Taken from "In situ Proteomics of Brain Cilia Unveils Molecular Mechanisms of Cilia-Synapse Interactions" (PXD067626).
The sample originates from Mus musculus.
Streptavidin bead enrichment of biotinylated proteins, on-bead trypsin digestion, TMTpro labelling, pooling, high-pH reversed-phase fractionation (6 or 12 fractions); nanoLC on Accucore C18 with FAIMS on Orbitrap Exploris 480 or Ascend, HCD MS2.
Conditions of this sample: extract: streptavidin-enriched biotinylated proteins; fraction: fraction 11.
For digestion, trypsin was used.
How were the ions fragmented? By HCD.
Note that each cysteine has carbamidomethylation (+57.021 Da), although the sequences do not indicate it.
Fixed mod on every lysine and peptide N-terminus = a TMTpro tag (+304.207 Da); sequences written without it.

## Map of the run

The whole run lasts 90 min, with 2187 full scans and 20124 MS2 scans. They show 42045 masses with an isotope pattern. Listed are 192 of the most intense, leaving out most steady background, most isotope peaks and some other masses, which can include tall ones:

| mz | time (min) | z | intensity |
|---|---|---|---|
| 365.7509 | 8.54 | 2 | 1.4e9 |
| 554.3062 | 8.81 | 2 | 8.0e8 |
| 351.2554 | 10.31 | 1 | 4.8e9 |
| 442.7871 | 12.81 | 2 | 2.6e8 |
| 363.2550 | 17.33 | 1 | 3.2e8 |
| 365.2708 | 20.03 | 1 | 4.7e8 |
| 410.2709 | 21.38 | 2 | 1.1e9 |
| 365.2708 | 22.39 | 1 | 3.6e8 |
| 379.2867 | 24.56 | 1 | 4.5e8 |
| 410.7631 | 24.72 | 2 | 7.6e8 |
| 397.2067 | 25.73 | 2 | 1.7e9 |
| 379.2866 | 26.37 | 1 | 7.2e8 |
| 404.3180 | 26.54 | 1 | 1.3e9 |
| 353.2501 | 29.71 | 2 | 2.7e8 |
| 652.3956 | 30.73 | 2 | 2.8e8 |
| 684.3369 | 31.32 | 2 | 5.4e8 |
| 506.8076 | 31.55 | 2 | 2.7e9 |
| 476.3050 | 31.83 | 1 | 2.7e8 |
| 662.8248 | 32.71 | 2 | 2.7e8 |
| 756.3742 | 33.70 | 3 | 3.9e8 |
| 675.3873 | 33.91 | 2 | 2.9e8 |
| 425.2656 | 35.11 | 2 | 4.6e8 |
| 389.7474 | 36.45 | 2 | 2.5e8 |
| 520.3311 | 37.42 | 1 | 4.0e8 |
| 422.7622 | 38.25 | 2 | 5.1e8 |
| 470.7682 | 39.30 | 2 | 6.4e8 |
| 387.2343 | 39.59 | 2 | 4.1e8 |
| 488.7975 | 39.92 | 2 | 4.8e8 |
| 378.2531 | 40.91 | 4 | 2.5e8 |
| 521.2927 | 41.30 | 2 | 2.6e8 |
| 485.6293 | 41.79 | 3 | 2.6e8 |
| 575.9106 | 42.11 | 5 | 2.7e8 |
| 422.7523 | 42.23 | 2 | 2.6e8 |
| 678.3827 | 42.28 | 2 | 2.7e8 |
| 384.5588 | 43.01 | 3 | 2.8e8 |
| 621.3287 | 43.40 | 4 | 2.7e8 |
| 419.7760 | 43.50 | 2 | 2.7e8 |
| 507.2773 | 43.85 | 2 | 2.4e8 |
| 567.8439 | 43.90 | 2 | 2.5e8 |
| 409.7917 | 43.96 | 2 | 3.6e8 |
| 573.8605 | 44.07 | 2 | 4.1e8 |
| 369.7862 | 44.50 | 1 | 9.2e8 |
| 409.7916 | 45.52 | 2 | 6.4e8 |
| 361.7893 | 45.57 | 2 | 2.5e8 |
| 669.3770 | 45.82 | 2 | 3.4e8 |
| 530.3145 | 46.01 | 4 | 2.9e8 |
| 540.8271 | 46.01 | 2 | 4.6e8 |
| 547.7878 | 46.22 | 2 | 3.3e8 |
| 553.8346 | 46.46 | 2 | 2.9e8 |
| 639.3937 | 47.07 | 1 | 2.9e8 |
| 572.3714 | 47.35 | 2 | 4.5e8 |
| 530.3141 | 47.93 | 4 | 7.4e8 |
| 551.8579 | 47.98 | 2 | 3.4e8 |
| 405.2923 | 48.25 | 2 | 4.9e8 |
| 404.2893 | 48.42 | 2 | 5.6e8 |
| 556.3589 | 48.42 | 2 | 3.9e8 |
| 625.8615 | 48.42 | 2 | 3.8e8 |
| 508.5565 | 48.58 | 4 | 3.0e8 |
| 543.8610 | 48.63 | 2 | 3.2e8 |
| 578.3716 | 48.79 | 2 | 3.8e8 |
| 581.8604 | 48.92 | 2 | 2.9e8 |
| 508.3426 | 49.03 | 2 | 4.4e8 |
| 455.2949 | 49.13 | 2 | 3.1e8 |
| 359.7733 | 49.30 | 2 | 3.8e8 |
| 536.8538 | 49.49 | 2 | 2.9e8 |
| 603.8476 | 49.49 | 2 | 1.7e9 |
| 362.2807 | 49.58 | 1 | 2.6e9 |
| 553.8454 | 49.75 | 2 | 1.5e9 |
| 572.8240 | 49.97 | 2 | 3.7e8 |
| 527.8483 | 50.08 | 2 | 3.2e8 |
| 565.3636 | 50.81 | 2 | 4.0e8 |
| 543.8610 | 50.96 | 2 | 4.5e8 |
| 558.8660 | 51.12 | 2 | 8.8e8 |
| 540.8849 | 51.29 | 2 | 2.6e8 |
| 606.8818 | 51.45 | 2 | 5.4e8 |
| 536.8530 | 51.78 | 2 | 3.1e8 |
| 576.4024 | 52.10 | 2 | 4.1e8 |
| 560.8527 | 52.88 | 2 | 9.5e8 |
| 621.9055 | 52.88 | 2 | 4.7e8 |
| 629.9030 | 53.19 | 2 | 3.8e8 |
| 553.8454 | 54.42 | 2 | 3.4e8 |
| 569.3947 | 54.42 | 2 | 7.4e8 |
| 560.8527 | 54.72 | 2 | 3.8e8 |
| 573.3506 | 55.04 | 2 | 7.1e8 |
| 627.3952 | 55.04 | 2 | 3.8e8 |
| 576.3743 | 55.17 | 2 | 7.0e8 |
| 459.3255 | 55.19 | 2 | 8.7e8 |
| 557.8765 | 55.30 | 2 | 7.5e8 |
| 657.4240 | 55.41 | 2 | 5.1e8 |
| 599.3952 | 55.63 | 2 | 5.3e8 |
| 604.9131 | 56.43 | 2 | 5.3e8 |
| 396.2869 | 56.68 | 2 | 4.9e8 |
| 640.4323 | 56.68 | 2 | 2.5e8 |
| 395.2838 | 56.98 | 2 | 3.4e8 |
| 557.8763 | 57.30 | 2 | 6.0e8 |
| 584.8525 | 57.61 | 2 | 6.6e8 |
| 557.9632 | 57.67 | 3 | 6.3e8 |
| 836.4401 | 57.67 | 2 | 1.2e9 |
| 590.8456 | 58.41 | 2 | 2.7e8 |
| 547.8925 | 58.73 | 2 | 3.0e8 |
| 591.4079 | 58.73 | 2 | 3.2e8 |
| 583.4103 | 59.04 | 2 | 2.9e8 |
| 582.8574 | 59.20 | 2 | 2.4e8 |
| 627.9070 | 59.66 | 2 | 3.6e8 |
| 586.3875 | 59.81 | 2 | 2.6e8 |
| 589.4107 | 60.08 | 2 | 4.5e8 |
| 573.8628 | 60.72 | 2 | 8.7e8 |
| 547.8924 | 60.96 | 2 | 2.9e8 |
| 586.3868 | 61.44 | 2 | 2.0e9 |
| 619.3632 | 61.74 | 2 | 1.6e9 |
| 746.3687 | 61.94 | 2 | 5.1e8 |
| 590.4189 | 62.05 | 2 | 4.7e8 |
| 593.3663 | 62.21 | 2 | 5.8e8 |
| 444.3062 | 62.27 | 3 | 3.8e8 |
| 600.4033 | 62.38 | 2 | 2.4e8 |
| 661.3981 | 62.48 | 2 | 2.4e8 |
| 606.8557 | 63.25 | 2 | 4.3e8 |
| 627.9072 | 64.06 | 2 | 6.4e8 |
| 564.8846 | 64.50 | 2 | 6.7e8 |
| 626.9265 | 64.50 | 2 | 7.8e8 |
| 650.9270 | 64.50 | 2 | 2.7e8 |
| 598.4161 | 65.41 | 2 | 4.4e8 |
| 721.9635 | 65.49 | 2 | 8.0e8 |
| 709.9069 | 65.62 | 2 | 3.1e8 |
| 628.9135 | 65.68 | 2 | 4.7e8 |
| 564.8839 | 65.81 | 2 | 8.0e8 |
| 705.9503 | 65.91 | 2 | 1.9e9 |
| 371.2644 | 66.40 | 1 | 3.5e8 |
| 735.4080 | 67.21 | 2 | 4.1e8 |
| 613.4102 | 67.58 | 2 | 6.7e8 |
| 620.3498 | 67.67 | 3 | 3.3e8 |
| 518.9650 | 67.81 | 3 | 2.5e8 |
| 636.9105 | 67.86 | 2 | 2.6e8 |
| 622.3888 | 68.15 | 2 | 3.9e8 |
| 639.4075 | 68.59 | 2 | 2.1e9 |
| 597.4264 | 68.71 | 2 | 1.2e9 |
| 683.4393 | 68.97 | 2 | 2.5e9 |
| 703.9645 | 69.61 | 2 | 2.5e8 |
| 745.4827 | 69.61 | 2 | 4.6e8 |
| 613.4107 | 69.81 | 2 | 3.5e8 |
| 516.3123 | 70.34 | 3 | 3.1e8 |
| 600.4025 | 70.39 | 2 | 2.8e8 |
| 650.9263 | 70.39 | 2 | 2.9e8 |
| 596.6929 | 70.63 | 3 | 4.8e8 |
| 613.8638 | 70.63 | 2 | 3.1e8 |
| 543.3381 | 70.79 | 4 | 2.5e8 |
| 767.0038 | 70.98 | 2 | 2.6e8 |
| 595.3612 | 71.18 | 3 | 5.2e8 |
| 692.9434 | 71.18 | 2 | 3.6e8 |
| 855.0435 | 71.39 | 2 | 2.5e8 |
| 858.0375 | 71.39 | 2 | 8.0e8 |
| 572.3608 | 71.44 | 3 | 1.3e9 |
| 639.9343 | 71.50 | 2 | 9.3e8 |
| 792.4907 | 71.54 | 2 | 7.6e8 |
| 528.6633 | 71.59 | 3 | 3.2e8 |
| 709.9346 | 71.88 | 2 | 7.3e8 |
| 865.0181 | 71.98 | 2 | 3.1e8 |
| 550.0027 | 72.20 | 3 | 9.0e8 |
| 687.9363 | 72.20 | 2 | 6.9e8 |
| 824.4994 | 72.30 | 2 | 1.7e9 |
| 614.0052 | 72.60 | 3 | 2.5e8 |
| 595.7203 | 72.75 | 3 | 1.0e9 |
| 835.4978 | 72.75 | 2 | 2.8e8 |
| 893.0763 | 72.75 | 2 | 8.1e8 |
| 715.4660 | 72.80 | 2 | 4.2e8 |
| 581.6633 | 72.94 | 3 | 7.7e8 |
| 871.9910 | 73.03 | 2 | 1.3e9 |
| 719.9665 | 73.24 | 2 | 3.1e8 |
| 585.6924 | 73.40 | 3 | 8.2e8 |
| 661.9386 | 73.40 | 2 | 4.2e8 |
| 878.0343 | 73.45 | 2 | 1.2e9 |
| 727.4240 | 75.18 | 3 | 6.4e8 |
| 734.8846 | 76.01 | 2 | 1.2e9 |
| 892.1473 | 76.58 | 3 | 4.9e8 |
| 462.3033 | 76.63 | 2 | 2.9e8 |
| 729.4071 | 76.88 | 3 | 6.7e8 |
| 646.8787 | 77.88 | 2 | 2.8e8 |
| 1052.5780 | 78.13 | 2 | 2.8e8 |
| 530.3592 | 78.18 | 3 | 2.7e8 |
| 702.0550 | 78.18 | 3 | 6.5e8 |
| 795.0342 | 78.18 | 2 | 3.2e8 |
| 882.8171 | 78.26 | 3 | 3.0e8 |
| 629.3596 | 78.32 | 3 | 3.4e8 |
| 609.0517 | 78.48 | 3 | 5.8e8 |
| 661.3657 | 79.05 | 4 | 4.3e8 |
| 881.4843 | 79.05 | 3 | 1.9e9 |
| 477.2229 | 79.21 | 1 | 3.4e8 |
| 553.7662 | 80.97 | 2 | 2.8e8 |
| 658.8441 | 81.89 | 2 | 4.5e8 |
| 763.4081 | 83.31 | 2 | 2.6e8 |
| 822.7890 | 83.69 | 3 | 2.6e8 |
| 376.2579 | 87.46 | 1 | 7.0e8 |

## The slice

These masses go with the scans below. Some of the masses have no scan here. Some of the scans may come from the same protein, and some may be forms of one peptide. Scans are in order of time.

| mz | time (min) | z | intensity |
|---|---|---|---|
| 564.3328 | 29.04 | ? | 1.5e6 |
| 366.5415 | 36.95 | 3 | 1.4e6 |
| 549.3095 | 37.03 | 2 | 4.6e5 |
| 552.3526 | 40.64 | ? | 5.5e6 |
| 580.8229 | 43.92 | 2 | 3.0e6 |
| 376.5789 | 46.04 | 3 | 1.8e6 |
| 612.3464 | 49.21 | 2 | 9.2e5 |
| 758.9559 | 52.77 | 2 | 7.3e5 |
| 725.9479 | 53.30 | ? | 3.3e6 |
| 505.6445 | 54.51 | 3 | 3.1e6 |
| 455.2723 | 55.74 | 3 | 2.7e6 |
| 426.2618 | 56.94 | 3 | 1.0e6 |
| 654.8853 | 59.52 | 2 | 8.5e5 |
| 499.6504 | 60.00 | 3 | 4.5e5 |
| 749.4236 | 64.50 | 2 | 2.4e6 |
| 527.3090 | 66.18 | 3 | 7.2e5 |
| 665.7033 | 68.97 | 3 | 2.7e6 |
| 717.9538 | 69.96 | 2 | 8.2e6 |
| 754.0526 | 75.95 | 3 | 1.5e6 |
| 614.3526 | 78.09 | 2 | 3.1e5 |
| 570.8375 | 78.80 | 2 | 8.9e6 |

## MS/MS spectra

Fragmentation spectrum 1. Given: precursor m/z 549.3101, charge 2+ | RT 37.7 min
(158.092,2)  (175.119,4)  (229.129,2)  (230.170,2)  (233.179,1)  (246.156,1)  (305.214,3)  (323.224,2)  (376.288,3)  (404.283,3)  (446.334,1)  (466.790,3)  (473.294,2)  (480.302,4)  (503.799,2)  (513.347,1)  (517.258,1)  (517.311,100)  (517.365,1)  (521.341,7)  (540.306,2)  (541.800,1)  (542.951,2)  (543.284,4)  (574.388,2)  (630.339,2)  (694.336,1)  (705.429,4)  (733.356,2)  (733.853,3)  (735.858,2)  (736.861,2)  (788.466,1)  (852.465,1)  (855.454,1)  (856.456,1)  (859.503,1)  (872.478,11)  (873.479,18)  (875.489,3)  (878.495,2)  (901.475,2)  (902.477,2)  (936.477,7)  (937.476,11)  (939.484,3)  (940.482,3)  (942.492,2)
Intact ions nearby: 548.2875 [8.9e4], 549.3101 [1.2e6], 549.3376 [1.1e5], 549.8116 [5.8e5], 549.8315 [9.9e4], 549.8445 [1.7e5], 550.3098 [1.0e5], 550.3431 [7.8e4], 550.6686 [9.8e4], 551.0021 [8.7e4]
Peak annotations: y1 = 175.12, y2 = 246.16, y6 = 694.34, b1 = 404.28, b2 = 517.37, b3 = 574.39, b4 = 705.43, b5 = 852.47, y1-NH3 = 158.09, y2-NH3 = 229.13, y5-CH4SO = 517.26, y6-CH4SO = 630.34, b5-CH4SO = 788.47, b6-CH4SO = 859.50, a1 = 376.29, precursor-CH4SO^2+ = 517.31, precursor-H2O^2+ = 540.31, intact tag = 305.21
Putative IDs:
- VLGMM(+15.99)AR - 85%
- VLGM(+15.99)MAR - 5%
The fragments leave the site open.

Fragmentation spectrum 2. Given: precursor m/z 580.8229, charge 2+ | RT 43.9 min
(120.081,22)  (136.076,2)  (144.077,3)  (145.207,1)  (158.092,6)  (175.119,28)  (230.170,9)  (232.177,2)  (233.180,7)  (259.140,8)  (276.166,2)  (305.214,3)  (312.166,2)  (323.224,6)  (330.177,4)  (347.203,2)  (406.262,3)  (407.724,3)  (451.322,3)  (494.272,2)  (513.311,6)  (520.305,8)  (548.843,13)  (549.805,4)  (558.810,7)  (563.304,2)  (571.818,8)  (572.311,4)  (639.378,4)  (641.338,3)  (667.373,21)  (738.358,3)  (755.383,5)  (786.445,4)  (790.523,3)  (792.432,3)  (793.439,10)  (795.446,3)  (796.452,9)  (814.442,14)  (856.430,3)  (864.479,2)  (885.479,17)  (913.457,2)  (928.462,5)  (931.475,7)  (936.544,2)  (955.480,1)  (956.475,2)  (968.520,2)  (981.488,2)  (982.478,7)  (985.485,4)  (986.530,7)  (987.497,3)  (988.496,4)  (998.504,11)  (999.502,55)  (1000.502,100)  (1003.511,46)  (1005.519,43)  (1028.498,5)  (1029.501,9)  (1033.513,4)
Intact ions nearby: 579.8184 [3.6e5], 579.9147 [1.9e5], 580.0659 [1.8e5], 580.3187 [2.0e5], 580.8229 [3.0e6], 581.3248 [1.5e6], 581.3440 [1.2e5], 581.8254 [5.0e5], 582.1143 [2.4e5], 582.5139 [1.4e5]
Peak annotations: y1 = 175.12, y2 = 276.17, y3 = 347.20, y4 = 494.27, y5 = 641.34, y6 = 755.38, b1 = 406.26, b2 = 520.31, b3 = 667.37, b4 = 814.44, b5 = 885.48, b6 = 986.53, y1-NH3 = 158.09, y2-NH3 = 259.14, y3-NH3 = 330.18, y5-H2O^2+ = 312.17, y6-NH3 = 738.36, b6-H2O = 968.52, a3 = 639.38, a4 = 786.45, precursor-H2O^2+ = 571.82, precursor-NH3^2+ = 572.31, immonium F = 120.08, intact tag = 305.21
Putative IDs:
- TNFFATR - 99%

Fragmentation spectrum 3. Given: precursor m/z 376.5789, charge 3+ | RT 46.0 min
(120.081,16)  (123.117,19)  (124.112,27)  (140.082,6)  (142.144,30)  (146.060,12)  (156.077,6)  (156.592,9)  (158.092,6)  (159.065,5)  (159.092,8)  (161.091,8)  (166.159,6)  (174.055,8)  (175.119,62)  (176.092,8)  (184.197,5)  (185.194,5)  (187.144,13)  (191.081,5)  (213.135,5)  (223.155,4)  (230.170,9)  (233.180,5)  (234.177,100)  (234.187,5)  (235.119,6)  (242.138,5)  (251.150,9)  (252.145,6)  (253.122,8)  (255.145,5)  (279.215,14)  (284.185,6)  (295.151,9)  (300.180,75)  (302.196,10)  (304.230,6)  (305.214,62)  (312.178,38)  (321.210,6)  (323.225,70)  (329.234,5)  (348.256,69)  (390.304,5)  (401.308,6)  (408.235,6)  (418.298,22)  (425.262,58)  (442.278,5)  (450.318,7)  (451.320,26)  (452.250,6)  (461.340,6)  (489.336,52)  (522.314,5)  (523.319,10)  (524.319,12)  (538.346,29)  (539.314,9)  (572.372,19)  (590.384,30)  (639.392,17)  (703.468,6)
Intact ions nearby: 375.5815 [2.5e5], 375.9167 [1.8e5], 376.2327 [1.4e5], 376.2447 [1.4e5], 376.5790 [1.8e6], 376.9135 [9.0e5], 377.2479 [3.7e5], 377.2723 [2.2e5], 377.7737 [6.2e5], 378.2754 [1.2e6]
Peak annotations: y1 = 175.12, y2 = 312.18, y2^2+ = 156.59, y3 = 425.26, y3^2+ = 213.14, y4 = 538.35, y5 = 639.39, b2 = 489.34, b3 = 590.38, b4 = 703.47, y1-NH3 = 158.09, y2-NH3 = 295.15, y3-NH3 = 408.24, b3-H2O = 572.37, a1 = 348.26, a2 = 461.34, intact tag = 305.21
Putative IDs:
- ALTLLHR - 95%

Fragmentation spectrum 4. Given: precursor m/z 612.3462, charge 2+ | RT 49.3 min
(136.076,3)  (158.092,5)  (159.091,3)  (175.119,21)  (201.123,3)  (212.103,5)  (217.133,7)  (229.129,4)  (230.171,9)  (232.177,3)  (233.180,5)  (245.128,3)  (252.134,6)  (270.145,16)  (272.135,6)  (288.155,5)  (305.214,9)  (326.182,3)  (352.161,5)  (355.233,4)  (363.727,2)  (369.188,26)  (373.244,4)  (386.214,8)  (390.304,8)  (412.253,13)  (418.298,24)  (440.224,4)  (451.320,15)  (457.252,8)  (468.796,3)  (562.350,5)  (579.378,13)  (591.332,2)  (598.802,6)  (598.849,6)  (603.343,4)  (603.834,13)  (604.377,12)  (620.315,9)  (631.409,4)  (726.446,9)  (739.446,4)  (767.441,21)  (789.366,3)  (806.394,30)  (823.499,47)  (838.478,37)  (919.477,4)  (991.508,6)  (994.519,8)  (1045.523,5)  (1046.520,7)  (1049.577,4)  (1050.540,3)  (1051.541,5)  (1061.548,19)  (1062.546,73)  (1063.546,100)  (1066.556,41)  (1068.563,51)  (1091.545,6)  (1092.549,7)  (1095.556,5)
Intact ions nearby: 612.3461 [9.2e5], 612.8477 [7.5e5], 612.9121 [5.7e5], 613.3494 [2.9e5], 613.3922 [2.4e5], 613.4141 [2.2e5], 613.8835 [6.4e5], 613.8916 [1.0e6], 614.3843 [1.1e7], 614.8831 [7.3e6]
Peak annotations: y1 = 175.12, y3 = 386.21, y4 = 457.25, y4^2+ = 229.13, y5 = 620.32, y6 = 806.39, b1 = 418.30, b2 = 604.38, b3 = 767.44, b4 = 838.48, b6 = 1049.58, y1-NH3 = 158.09, y2-NH3 = 272.14, y3-NH3 = 369.19, y4-NH3 = 440.22, y6-NH3 = 789.37, a1 = 390.30, a3 = 739.45, precursor-H2O^2+ = 603.34, precursor-NH3^2+ = 603.83, immonium Y = 136.08, immonium W = 159.09, intact tag = 305.21
Putative IDs:
- LWYAPNR - 95%

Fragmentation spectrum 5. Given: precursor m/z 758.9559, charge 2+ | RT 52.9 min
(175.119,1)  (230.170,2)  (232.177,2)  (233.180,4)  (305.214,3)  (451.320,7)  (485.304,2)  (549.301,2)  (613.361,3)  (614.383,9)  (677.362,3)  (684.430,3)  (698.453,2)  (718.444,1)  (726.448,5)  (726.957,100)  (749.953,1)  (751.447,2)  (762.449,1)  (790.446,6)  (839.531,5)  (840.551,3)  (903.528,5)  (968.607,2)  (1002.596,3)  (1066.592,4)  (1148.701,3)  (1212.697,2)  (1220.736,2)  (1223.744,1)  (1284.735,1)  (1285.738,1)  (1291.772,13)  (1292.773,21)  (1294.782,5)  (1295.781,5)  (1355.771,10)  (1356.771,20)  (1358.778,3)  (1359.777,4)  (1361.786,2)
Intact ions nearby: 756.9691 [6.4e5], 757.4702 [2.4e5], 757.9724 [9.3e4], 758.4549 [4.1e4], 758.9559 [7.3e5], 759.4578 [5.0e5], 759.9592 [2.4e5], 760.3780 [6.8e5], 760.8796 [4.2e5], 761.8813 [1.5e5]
Peak annotations: y1 = 451.32, y2 = 614.38, y4 = 840.55, y5 = 968.61, b2 = 549.30, b3 = 677.36, b4 = 790.45, b5 = 903.53, b6 = 1066.59, b2-CH4SO = 485.30, b3-CH4SO = 613.36, b4-CH4SO = 726.45, b5-CH4SO = 839.53, b6-CH4SO = 1002.60, a4 = 762.45, precursor-CH4SO^2+ = 726.96, precursor-H2O^2+ = 749.95, intact tag = 305.21
Putative IDs:
- PM(+15.99)QILYK - 80%
- P(+15.99)MQILYK - 15%
The fragments leave the site open.

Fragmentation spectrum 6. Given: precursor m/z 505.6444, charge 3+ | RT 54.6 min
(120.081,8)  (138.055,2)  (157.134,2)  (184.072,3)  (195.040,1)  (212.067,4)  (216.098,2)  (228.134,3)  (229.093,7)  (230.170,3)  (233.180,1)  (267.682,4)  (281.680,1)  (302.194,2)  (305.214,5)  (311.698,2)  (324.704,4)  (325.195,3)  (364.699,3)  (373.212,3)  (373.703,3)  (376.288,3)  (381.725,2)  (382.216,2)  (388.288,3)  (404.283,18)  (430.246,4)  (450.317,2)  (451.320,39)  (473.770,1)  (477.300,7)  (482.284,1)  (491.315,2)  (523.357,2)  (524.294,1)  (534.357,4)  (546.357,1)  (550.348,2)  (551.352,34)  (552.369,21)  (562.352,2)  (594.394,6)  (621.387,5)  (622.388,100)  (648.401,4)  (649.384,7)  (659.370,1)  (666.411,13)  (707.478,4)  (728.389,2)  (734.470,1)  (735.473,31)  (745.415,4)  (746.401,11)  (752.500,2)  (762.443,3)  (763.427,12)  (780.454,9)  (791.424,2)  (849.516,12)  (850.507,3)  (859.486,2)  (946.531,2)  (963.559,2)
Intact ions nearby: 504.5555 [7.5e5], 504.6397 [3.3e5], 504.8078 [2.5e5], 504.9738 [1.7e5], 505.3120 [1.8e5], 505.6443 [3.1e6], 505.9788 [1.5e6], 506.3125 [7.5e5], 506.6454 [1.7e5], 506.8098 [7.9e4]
Peak annotations: y1 = 451.32, y2 = 552.37, y3 = 666.41, y4 = 780.45, b1 = 404.28, b2 = 551.35, b3 = 622.39, b4 = 735.47, b5 = 849.52, b6 = 963.56, y2-H2O = 534.36, y2-H2O^2+ = 267.68, y3-H2O = 648.40, y3-NH3 = 649.38, y3-H2O^2+ = 324.70, y3-NH3^2+ = 325.20, y4-H2O = 762.44, y4-NH3 = 763.43, y4-H2O^2+ = 381.73, y4-NH3^2+ = 382.22, b6-NH3 = 946.53, a1 = 376.29, a2 = 523.36, a3 = 594.39, a4 = 707.48, internal NT = 216.10, internal IN = 228.13, internal NN = 229.09, immonium F = 120.08, intact tag = 305.21
Putative IDs:
- VFAINNTK - 99%

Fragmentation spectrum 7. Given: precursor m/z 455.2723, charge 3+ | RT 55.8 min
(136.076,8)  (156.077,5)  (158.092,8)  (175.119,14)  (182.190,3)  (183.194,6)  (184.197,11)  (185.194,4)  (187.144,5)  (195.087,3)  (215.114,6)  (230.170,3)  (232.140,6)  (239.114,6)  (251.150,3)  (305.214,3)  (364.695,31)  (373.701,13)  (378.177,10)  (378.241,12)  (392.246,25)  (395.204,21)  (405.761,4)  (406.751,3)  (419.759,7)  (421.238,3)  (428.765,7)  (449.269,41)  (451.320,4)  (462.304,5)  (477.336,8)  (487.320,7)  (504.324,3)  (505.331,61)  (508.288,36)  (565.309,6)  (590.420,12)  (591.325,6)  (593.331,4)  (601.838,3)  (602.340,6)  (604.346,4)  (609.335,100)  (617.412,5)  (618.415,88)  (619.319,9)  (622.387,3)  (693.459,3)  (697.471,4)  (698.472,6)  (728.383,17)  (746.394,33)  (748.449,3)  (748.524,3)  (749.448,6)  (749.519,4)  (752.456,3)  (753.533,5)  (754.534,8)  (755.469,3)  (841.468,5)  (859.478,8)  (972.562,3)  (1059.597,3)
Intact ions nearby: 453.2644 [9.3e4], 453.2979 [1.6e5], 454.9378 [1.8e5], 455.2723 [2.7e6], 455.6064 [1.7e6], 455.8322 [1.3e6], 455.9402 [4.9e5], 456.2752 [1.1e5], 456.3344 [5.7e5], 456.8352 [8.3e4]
Peak annotations: y1 = 175.12, y2 = 232.14, y3 = 395.20, y4 = 508.29, y5 = 609.34, y6 = 746.39, y6^2+ = 373.70, y7 = 859.48, y8 = 972.56, b1 = 392.25, b2 = 505.33, b3 = 618.42, b4 = 755.47, b4^2+ = 378.24, b5^2+ = 428.77, y1-NH3 = 158.09, y2-NH3 = 215.11, y3-NH3 = 378.18, y5-H2O = 591.33, y6-H2O = 728.38, y6-H2O^2+ = 364.70, y7-H2O = 841.47, y7-H2O^2+ = 421.24, b2-H2O = 487.32, b5-H2O^2+ = 419.76, a2 = 477.34, a3 = 590.42, precursor-H2O^3+ = 449.27, internal HT = 239.11, internal LH = 251.15, immonium Y = 136.08, intact tag = 305.21
Putative IDs:
- SLLHTLYGR - 99%

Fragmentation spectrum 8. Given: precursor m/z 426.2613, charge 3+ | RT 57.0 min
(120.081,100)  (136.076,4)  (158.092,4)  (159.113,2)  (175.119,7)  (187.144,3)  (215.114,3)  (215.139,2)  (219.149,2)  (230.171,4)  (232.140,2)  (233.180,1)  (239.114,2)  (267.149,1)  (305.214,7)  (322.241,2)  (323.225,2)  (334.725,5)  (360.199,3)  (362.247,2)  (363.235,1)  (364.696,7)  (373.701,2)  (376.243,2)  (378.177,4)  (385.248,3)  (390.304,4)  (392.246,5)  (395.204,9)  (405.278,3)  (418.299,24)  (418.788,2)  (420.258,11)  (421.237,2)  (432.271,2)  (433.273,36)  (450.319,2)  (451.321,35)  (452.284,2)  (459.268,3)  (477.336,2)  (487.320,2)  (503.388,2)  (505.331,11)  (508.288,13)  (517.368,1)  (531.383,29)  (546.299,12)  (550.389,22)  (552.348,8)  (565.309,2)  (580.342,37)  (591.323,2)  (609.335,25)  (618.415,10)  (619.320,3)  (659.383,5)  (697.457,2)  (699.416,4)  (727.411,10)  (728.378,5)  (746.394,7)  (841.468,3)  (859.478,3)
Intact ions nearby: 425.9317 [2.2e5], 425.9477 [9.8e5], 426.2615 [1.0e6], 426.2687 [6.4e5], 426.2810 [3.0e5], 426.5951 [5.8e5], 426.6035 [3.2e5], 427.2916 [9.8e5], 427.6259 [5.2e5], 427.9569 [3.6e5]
Relative to scan 7, this peptide measures about 87.03 Da lighter. Recurring here: scan 7's y1, y2, y3, y4, y5, y6, y6^2+ and y7. Shifted by that mass, divided by the ion's charge: scan 7's b2 to 418.30 (b1 here), b3 to 531.38 (b2 here), b4^2+ to 334.73 (b3^2+ here), b5^2+ to 385.25 (b4^2+ here).
Peak annotations: y1 = 175.12, y2 = 232.14, y3 = 395.20, y4 = 508.29, y5 = 609.34, y6 = 746.39, y6^2+ = 373.70, y7 = 859.48, b1 = 418.30, b2 = 531.38, b3^2+ = 334.73, b4^2+ = 385.25, y1-NH3 = 158.09, y2-NH3 = 215.11, y3-NH3 = 378.18, y5-H2O = 591.32, y6-H2O = 728.38, y6-H2O^2+ = 364.70, y7-H2O = 841.47, y7-H2O^2+ = 421.24, b4-H2O^2+ = 376.24, a1 = 390.30, a2 = 503.39, precursor-H2O^3+ = 420.26, immonium Y = 136.08, intact tag = 305.21
Putative IDs:
- LLHTLYGR - 99%

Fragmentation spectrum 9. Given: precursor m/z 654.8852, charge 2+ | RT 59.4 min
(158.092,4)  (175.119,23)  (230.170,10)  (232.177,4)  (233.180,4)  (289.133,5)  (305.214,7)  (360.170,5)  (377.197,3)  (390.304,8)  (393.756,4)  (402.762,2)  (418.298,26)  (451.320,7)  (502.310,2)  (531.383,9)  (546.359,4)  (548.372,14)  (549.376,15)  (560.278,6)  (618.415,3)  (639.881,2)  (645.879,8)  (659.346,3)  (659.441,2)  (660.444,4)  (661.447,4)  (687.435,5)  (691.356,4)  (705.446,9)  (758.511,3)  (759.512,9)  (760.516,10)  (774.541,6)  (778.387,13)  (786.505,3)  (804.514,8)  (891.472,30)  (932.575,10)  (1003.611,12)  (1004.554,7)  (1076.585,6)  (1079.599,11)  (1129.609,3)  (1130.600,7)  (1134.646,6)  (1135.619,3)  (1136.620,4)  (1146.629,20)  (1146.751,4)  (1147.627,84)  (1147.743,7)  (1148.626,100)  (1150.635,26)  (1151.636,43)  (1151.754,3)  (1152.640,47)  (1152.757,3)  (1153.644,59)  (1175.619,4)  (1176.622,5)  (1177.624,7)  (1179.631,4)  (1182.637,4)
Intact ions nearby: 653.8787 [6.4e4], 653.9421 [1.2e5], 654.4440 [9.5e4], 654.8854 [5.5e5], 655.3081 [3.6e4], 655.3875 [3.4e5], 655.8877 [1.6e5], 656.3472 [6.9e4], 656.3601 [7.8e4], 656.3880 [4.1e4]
Peak annotations: y1 = 175.12, y3 = 377.20, y6 = 691.36, y7 = 778.39, y8 = 891.47, b1 = 418.30, b2 = 531.38, b3 = 618.42, b4 = 705.45, b5 = 804.51, b6 = 932.58, b7 = 1003.61, b8 = 1134.65, y1-NH3 = 158.09, y2-NH3 = 289.13, y3-NH3 = 360.17, b4-H2O = 687.44, b5-H2O = 786.51, a1 = 390.30, precursor-H2O^2+ = 645.88, intact tag = 305.21
Putative IDs:
- ILSSVQAMR - 99%

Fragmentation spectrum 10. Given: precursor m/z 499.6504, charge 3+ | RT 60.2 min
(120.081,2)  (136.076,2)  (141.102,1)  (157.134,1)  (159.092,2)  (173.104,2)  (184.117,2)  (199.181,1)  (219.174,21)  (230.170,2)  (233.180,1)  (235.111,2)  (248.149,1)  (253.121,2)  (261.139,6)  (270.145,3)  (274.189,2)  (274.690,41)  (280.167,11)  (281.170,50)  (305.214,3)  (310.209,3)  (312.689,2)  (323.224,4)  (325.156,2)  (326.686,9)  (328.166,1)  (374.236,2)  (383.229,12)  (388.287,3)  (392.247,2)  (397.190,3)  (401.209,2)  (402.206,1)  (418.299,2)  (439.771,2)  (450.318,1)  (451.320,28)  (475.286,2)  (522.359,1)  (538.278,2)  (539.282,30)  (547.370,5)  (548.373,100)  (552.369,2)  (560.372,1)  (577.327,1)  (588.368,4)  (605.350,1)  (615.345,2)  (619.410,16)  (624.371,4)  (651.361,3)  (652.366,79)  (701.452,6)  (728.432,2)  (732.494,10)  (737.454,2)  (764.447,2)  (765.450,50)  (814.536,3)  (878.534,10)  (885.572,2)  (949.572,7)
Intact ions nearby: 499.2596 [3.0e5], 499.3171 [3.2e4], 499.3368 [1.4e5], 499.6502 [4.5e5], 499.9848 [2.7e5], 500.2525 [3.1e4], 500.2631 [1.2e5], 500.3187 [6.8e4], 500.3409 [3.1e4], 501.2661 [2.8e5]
Peak annotations: y1 = 451.32, y2 = 548.37, y2^2+ = 274.69, y3 = 619.41, y3^2+ = 310.21, y4 = 732.49, b1 = 392.25, b2 = 539.28, b3 = 652.37, b4 = 765.45, b5 = 878.53, b6 = 949.57, b2-CH4SO = 475.29, b3-CH4SO = 588.37, b4-CH4SO = 701.45, b5-CH4SO = 814.54, b6-CH4SO = 885.57, a3 = 624.37, a4 = 737.45, intact tag = 305.21
Putative IDs:
- SM(+15.99)LLLAPK - 99%

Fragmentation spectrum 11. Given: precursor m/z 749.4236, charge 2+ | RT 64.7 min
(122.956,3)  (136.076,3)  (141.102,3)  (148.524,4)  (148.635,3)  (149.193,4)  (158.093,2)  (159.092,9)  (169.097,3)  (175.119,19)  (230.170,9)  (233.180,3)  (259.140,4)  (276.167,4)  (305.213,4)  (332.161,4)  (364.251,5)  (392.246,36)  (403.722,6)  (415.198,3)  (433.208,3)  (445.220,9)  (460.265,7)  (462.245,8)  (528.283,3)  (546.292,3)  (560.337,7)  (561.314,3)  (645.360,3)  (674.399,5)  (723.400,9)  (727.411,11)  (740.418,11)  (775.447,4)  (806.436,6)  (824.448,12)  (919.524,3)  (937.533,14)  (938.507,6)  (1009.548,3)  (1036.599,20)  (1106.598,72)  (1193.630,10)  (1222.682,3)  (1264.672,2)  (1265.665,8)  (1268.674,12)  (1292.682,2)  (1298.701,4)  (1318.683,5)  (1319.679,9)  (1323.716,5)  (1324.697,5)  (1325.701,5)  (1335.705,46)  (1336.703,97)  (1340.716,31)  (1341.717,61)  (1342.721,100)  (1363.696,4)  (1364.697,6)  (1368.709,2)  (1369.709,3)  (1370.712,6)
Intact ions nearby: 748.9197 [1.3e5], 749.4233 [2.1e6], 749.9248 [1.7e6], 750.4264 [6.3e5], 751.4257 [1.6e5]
Peak annotations: y1 = 175.12, y2 = 276.17, y3 = 462.25, y4 = 561.31, y5 = 674.40, y6 = 775.45, y7 = 938.51, y8 = 1009.55, y9 = 1106.60, b1 = 392.25, b3 = 560.34, b4 = 723.40, b5 = 824.45, b6 = 937.53, b7 = 1036.60, b8 = 1222.68, b9 = 1323.72, y1-NH3 = 158.09, y2-NH3 = 259.14, y3-NH3 = 445.22, b5-H2O = 806.44, b6-H2O = 919.52, a1 = 364.25, precursor-H2O^2+ = 740.42, internal PAY = 332.16, internal PAYT = 433.21, internal PAYTL = 546.29, internal PAYTLV = 645.36, immonium Y = 136.08, immonium W = 159.09, intact tag = 305.21
Putative IDs:
- SPAYTLVWTR - 99%

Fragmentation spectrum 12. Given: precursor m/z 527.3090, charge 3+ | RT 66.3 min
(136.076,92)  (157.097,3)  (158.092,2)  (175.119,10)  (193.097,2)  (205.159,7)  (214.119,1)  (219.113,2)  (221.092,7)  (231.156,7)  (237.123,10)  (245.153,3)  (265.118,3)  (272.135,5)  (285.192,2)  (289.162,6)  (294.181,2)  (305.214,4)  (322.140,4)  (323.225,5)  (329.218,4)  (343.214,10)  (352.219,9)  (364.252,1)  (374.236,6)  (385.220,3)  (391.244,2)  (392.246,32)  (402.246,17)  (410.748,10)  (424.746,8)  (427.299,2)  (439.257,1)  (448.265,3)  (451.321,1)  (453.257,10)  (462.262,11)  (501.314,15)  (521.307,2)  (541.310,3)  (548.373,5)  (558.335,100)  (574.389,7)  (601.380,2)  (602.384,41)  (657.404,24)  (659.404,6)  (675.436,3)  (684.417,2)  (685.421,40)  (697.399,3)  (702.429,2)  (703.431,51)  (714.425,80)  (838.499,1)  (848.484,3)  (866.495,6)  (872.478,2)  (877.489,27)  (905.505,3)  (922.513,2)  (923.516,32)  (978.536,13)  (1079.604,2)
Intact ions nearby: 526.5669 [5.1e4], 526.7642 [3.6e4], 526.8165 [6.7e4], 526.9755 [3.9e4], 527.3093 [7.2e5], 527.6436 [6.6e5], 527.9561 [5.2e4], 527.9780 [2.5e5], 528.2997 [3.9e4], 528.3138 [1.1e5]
Peak annotations: y1 = 175.12, y2 = 289.16, y3 = 402.25, y4 = 501.31, y5 = 558.34, y6 = 657.40, y7 = 714.43, y8 = 877.49, y9 = 978.54, b1 = 392.25, b3 = 602.38, b4 = 703.43, b5 = 866.50, b6 = 923.52, b8 = 1079.60, y1-NH3 = 158.09, y2-NH3 = 272.14, y3-NH3 = 385.22, y5-NH3 = 541.31, y7-NH3 = 697.40, b4-H2O = 685.42, b5-H2O = 848.48, b6-H2O = 905.51, a1 = 364.25, a3 = 574.39, a4 = 675.44, a5 = 838.50, precursor-H2O^3+ = 521.31, internal GV = 157.10, internal YG-CO = 193.10, internal GVG = 214.12, internal YG = 221.09, internal TY-CO = 237.12, internal TY = 265.12, internal TYG = 322.14, immonium Y = 136.08, intact tag = 305.21
Putative IDs:
- SPLTYGVGVLNR - 99%

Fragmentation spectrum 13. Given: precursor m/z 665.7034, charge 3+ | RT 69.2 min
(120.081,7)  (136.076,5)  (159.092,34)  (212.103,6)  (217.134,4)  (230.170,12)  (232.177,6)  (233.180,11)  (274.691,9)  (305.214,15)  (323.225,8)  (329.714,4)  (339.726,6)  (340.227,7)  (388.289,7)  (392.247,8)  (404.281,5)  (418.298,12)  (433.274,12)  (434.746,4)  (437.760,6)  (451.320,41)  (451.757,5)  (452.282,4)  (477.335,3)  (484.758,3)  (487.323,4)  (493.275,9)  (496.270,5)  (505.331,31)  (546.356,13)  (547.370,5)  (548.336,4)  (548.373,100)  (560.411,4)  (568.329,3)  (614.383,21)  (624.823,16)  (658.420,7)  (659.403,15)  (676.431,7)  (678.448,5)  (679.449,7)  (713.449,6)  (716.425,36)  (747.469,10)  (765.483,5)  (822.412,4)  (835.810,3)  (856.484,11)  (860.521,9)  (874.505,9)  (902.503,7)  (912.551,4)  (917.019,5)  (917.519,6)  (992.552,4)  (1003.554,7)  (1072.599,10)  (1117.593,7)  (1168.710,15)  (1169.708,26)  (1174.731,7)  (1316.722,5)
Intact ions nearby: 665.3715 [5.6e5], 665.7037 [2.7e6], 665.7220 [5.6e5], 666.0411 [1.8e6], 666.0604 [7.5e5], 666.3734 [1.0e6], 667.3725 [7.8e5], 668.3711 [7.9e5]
Peak annotations: y1 = 451.32, y2 = 548.37, y2^2+ = 274.69, y3 = 676.43, y4 = 747.47, y6 = 992.55, b1 = 392.25, b2 = 505.33, b4 = 716.43, b5 = 902.50, b6 = 1003.55, b7 = 1117.59, y3-H2O = 658.42, y3-NH3 = 659.40, b2-H2O = 487.32, a2 = 477.34, a5 = 874.51, internal PN = 212.10, immonium W = 159.09, intact tag = 305.21
Putative IDs:
- SLPNWTNMAQPK - 99%

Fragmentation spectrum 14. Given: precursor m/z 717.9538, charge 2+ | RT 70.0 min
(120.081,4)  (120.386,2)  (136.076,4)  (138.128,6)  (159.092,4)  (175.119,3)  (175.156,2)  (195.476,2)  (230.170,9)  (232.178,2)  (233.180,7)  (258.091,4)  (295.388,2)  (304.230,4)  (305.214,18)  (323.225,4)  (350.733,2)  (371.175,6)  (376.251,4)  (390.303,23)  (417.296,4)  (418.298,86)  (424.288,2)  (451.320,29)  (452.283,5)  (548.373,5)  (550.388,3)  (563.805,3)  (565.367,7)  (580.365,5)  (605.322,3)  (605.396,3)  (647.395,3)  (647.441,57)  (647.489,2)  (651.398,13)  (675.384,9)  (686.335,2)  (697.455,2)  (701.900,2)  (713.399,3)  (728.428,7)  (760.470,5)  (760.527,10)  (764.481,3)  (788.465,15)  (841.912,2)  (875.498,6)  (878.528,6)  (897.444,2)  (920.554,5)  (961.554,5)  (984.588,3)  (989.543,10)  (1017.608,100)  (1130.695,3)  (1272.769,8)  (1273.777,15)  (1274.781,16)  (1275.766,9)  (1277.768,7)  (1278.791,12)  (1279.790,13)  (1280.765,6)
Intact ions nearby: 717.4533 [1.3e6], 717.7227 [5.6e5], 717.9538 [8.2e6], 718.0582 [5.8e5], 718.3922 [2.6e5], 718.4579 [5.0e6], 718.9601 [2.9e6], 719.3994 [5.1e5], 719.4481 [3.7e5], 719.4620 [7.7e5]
Peak annotations: y1 = 451.32, y2 = 550.39, y3 = 647.44, y4 = 760.53, y5 = 920.55, y6 = 1017.61, b1 = 418.30, b3 = 675.38, b4 = 788.47, b6 = 984.59, a1 = 390.30, a4 = 760.47, internal PC = 258.09, internal PCL = 371.18, intact tag = 305.21
Putative IDs:
- LPCLPVK - 98%

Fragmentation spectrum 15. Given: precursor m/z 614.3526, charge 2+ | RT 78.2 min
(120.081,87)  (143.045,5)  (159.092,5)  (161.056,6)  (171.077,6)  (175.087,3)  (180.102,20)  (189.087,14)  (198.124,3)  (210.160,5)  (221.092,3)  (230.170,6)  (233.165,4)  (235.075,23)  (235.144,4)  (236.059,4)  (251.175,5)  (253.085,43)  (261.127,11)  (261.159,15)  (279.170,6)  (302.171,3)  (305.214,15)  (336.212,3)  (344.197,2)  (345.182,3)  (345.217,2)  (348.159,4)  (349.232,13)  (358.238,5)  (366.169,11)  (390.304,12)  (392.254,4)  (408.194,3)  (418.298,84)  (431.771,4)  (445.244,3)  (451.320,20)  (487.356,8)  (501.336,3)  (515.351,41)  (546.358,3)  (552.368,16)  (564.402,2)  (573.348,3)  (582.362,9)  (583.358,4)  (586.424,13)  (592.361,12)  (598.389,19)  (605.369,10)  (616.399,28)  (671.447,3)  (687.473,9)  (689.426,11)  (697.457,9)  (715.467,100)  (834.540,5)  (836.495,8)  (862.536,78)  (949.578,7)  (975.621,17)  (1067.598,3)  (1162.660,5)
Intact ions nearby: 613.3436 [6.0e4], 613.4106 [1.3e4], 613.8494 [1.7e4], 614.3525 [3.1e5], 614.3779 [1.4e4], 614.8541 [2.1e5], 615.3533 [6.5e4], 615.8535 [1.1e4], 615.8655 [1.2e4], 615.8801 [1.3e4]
Peak annotations: y2 = 253.09, y3 = 366.17, b1 = 418.30, b2 = 515.35, b3 = 616.40, b4 = 715.47, b5 = 862.54, b6 = 975.62, y2-CH4SO = 189.09, y2-H2O = 235.08, y3-CH4SO = 302.17, y3-H2O = 348.16, b3-H2O = 598.39, b4-H2O = 697.46, a1 = 390.30, a2 = 487.36, a4 = 687.47, a5 = 834.54, internal FL-CO = 233.17, internal LM(+15.99) = 261.13, internal FL = 261.16, internal FLM(+15.99) = 408.19, internal PTVF = 445.24, immonium F = 120.08, intact tag = 305.21
Putative IDs:
- IPTVFLM(+15.99)S - 99%

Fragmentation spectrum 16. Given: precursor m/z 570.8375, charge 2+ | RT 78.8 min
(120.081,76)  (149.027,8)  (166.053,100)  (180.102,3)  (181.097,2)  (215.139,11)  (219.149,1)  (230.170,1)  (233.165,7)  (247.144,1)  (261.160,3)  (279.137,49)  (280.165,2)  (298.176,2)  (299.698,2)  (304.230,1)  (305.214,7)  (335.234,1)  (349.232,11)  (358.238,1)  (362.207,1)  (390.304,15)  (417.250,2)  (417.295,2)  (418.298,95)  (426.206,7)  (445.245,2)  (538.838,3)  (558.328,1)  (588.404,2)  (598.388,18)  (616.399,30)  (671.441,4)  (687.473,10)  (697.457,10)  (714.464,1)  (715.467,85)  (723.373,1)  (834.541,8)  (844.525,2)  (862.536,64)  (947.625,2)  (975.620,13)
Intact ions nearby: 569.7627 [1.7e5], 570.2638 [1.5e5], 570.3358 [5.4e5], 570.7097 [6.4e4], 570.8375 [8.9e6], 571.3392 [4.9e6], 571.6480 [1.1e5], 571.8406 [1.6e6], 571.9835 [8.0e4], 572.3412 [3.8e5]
Compared with scan 15, the neutral mass is about 87.03 Da lighter. Shared peaks include scan 15's b1, b3, b4, b5 and b6. Moved by the same mass: that scan's y2 to 166.05 (y1 here), y3 to 279.14 (y2 here).
Peak annotations: y1 = 166.05, y2 = 279.14, y3 = 426.21, y6 = 723.37, b1 = 418.30, b3 = 616.40, b4 = 715.47, b5 = 862.54, b6 = 975.62, y2-CH4SO = 215.14, y3-CH4SO = 362.21, b3-H2O = 598.39, b4-H2O = 697.46, b5-H2O = 844.53, a1 = 390.30, a3 = 588.40, a4 = 687.47, a5 = 834.54, a6 = 947.63, precursor-CH4SO^2+ = 538.84, internal VF-CO = 219.15, internal FL-CO = 233.17, internal VF = 247.14, internal FL = 261.16, internal PTV-H2O = 280.17, internal PTV = 298.18, internal PTVF = 445.25, internal PTVFL = 558.33, immonium F = 120.08, intact tag = 305.21
Putative IDs:
- IPTVFLM(+15.99) - 98%

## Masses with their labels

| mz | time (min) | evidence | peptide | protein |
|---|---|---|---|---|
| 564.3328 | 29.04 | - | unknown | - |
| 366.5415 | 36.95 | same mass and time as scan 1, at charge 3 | VLGMM(+15.99)AR (site uncertain) | Cnot1 |
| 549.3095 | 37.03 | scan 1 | VLGMM(+15.99)AR (site uncertain) | Cnot1 |
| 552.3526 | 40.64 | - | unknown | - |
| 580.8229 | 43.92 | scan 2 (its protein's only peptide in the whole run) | TNFFATR | Cbr3 (rests on one peptide) |
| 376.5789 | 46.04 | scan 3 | ALTLLHR | Exoc4 |
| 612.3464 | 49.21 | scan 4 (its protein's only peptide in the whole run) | LWYAPNR | Jak1 (rests on one peptide) |
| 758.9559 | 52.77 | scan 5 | PM(+15.99)QILYK (site uncertain) | Cnot1 |
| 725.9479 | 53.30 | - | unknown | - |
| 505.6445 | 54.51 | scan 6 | VFAINNTK | Hras (or a close relative) |
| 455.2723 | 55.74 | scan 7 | SLLHTLYGR | Sdha |
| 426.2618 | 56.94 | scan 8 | LLHTLYGR | Sdha |
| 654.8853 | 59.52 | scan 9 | ILSSVQAMR | Epha4 |
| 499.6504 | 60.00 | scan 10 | SM(+15.99)LLLAPK | Scyl1 |
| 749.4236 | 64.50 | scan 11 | SPAYTLVWTR | Hspg2 |
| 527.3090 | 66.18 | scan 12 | SPLTYGVGVLNR | Hspa12a (or a close relative) |
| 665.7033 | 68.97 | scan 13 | SLPNWTNMAQPK | Exoc4 |
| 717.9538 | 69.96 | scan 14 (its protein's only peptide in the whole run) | LPCLPVK | Phactr1 (rests on one peptide) |
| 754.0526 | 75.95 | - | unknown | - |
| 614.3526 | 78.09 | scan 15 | IPTVFLM(+15.99)S | Pde1b |
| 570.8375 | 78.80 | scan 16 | IPTVFLM(+15.99) | Pde1b |

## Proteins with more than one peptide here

- Scans 1 and 5: 2 peptides of CCR4-NOT transcription complex subunit 1 (Cnot1, Q6ZQ08). These scans cover residues 293-299 and 2086-2092 of its 2375 residues.
- Scans 3 and 13: 2 peptides of Exocyst complex component 4 (Exoc4, O35382). These scans cover residues 652-663 and 929-935 of its 975 residues.
- Scans 7 and 8: 2 peptides of Succinate dehydrogenase [ubiquinone] flavoprotein subunit, mitochondrial (Sdha, Q8K2B3). These scans cover residues 199-207 of its 664 residues.
- Scans 15 and 16: 2 peptides of Dual specificity calcium/calmodulin-dependent 3',5'-cyclic nucleotide phosphodiesterase 1B (Pde1b, Q01065). These scans cover residues 198-205 of its 535 residues.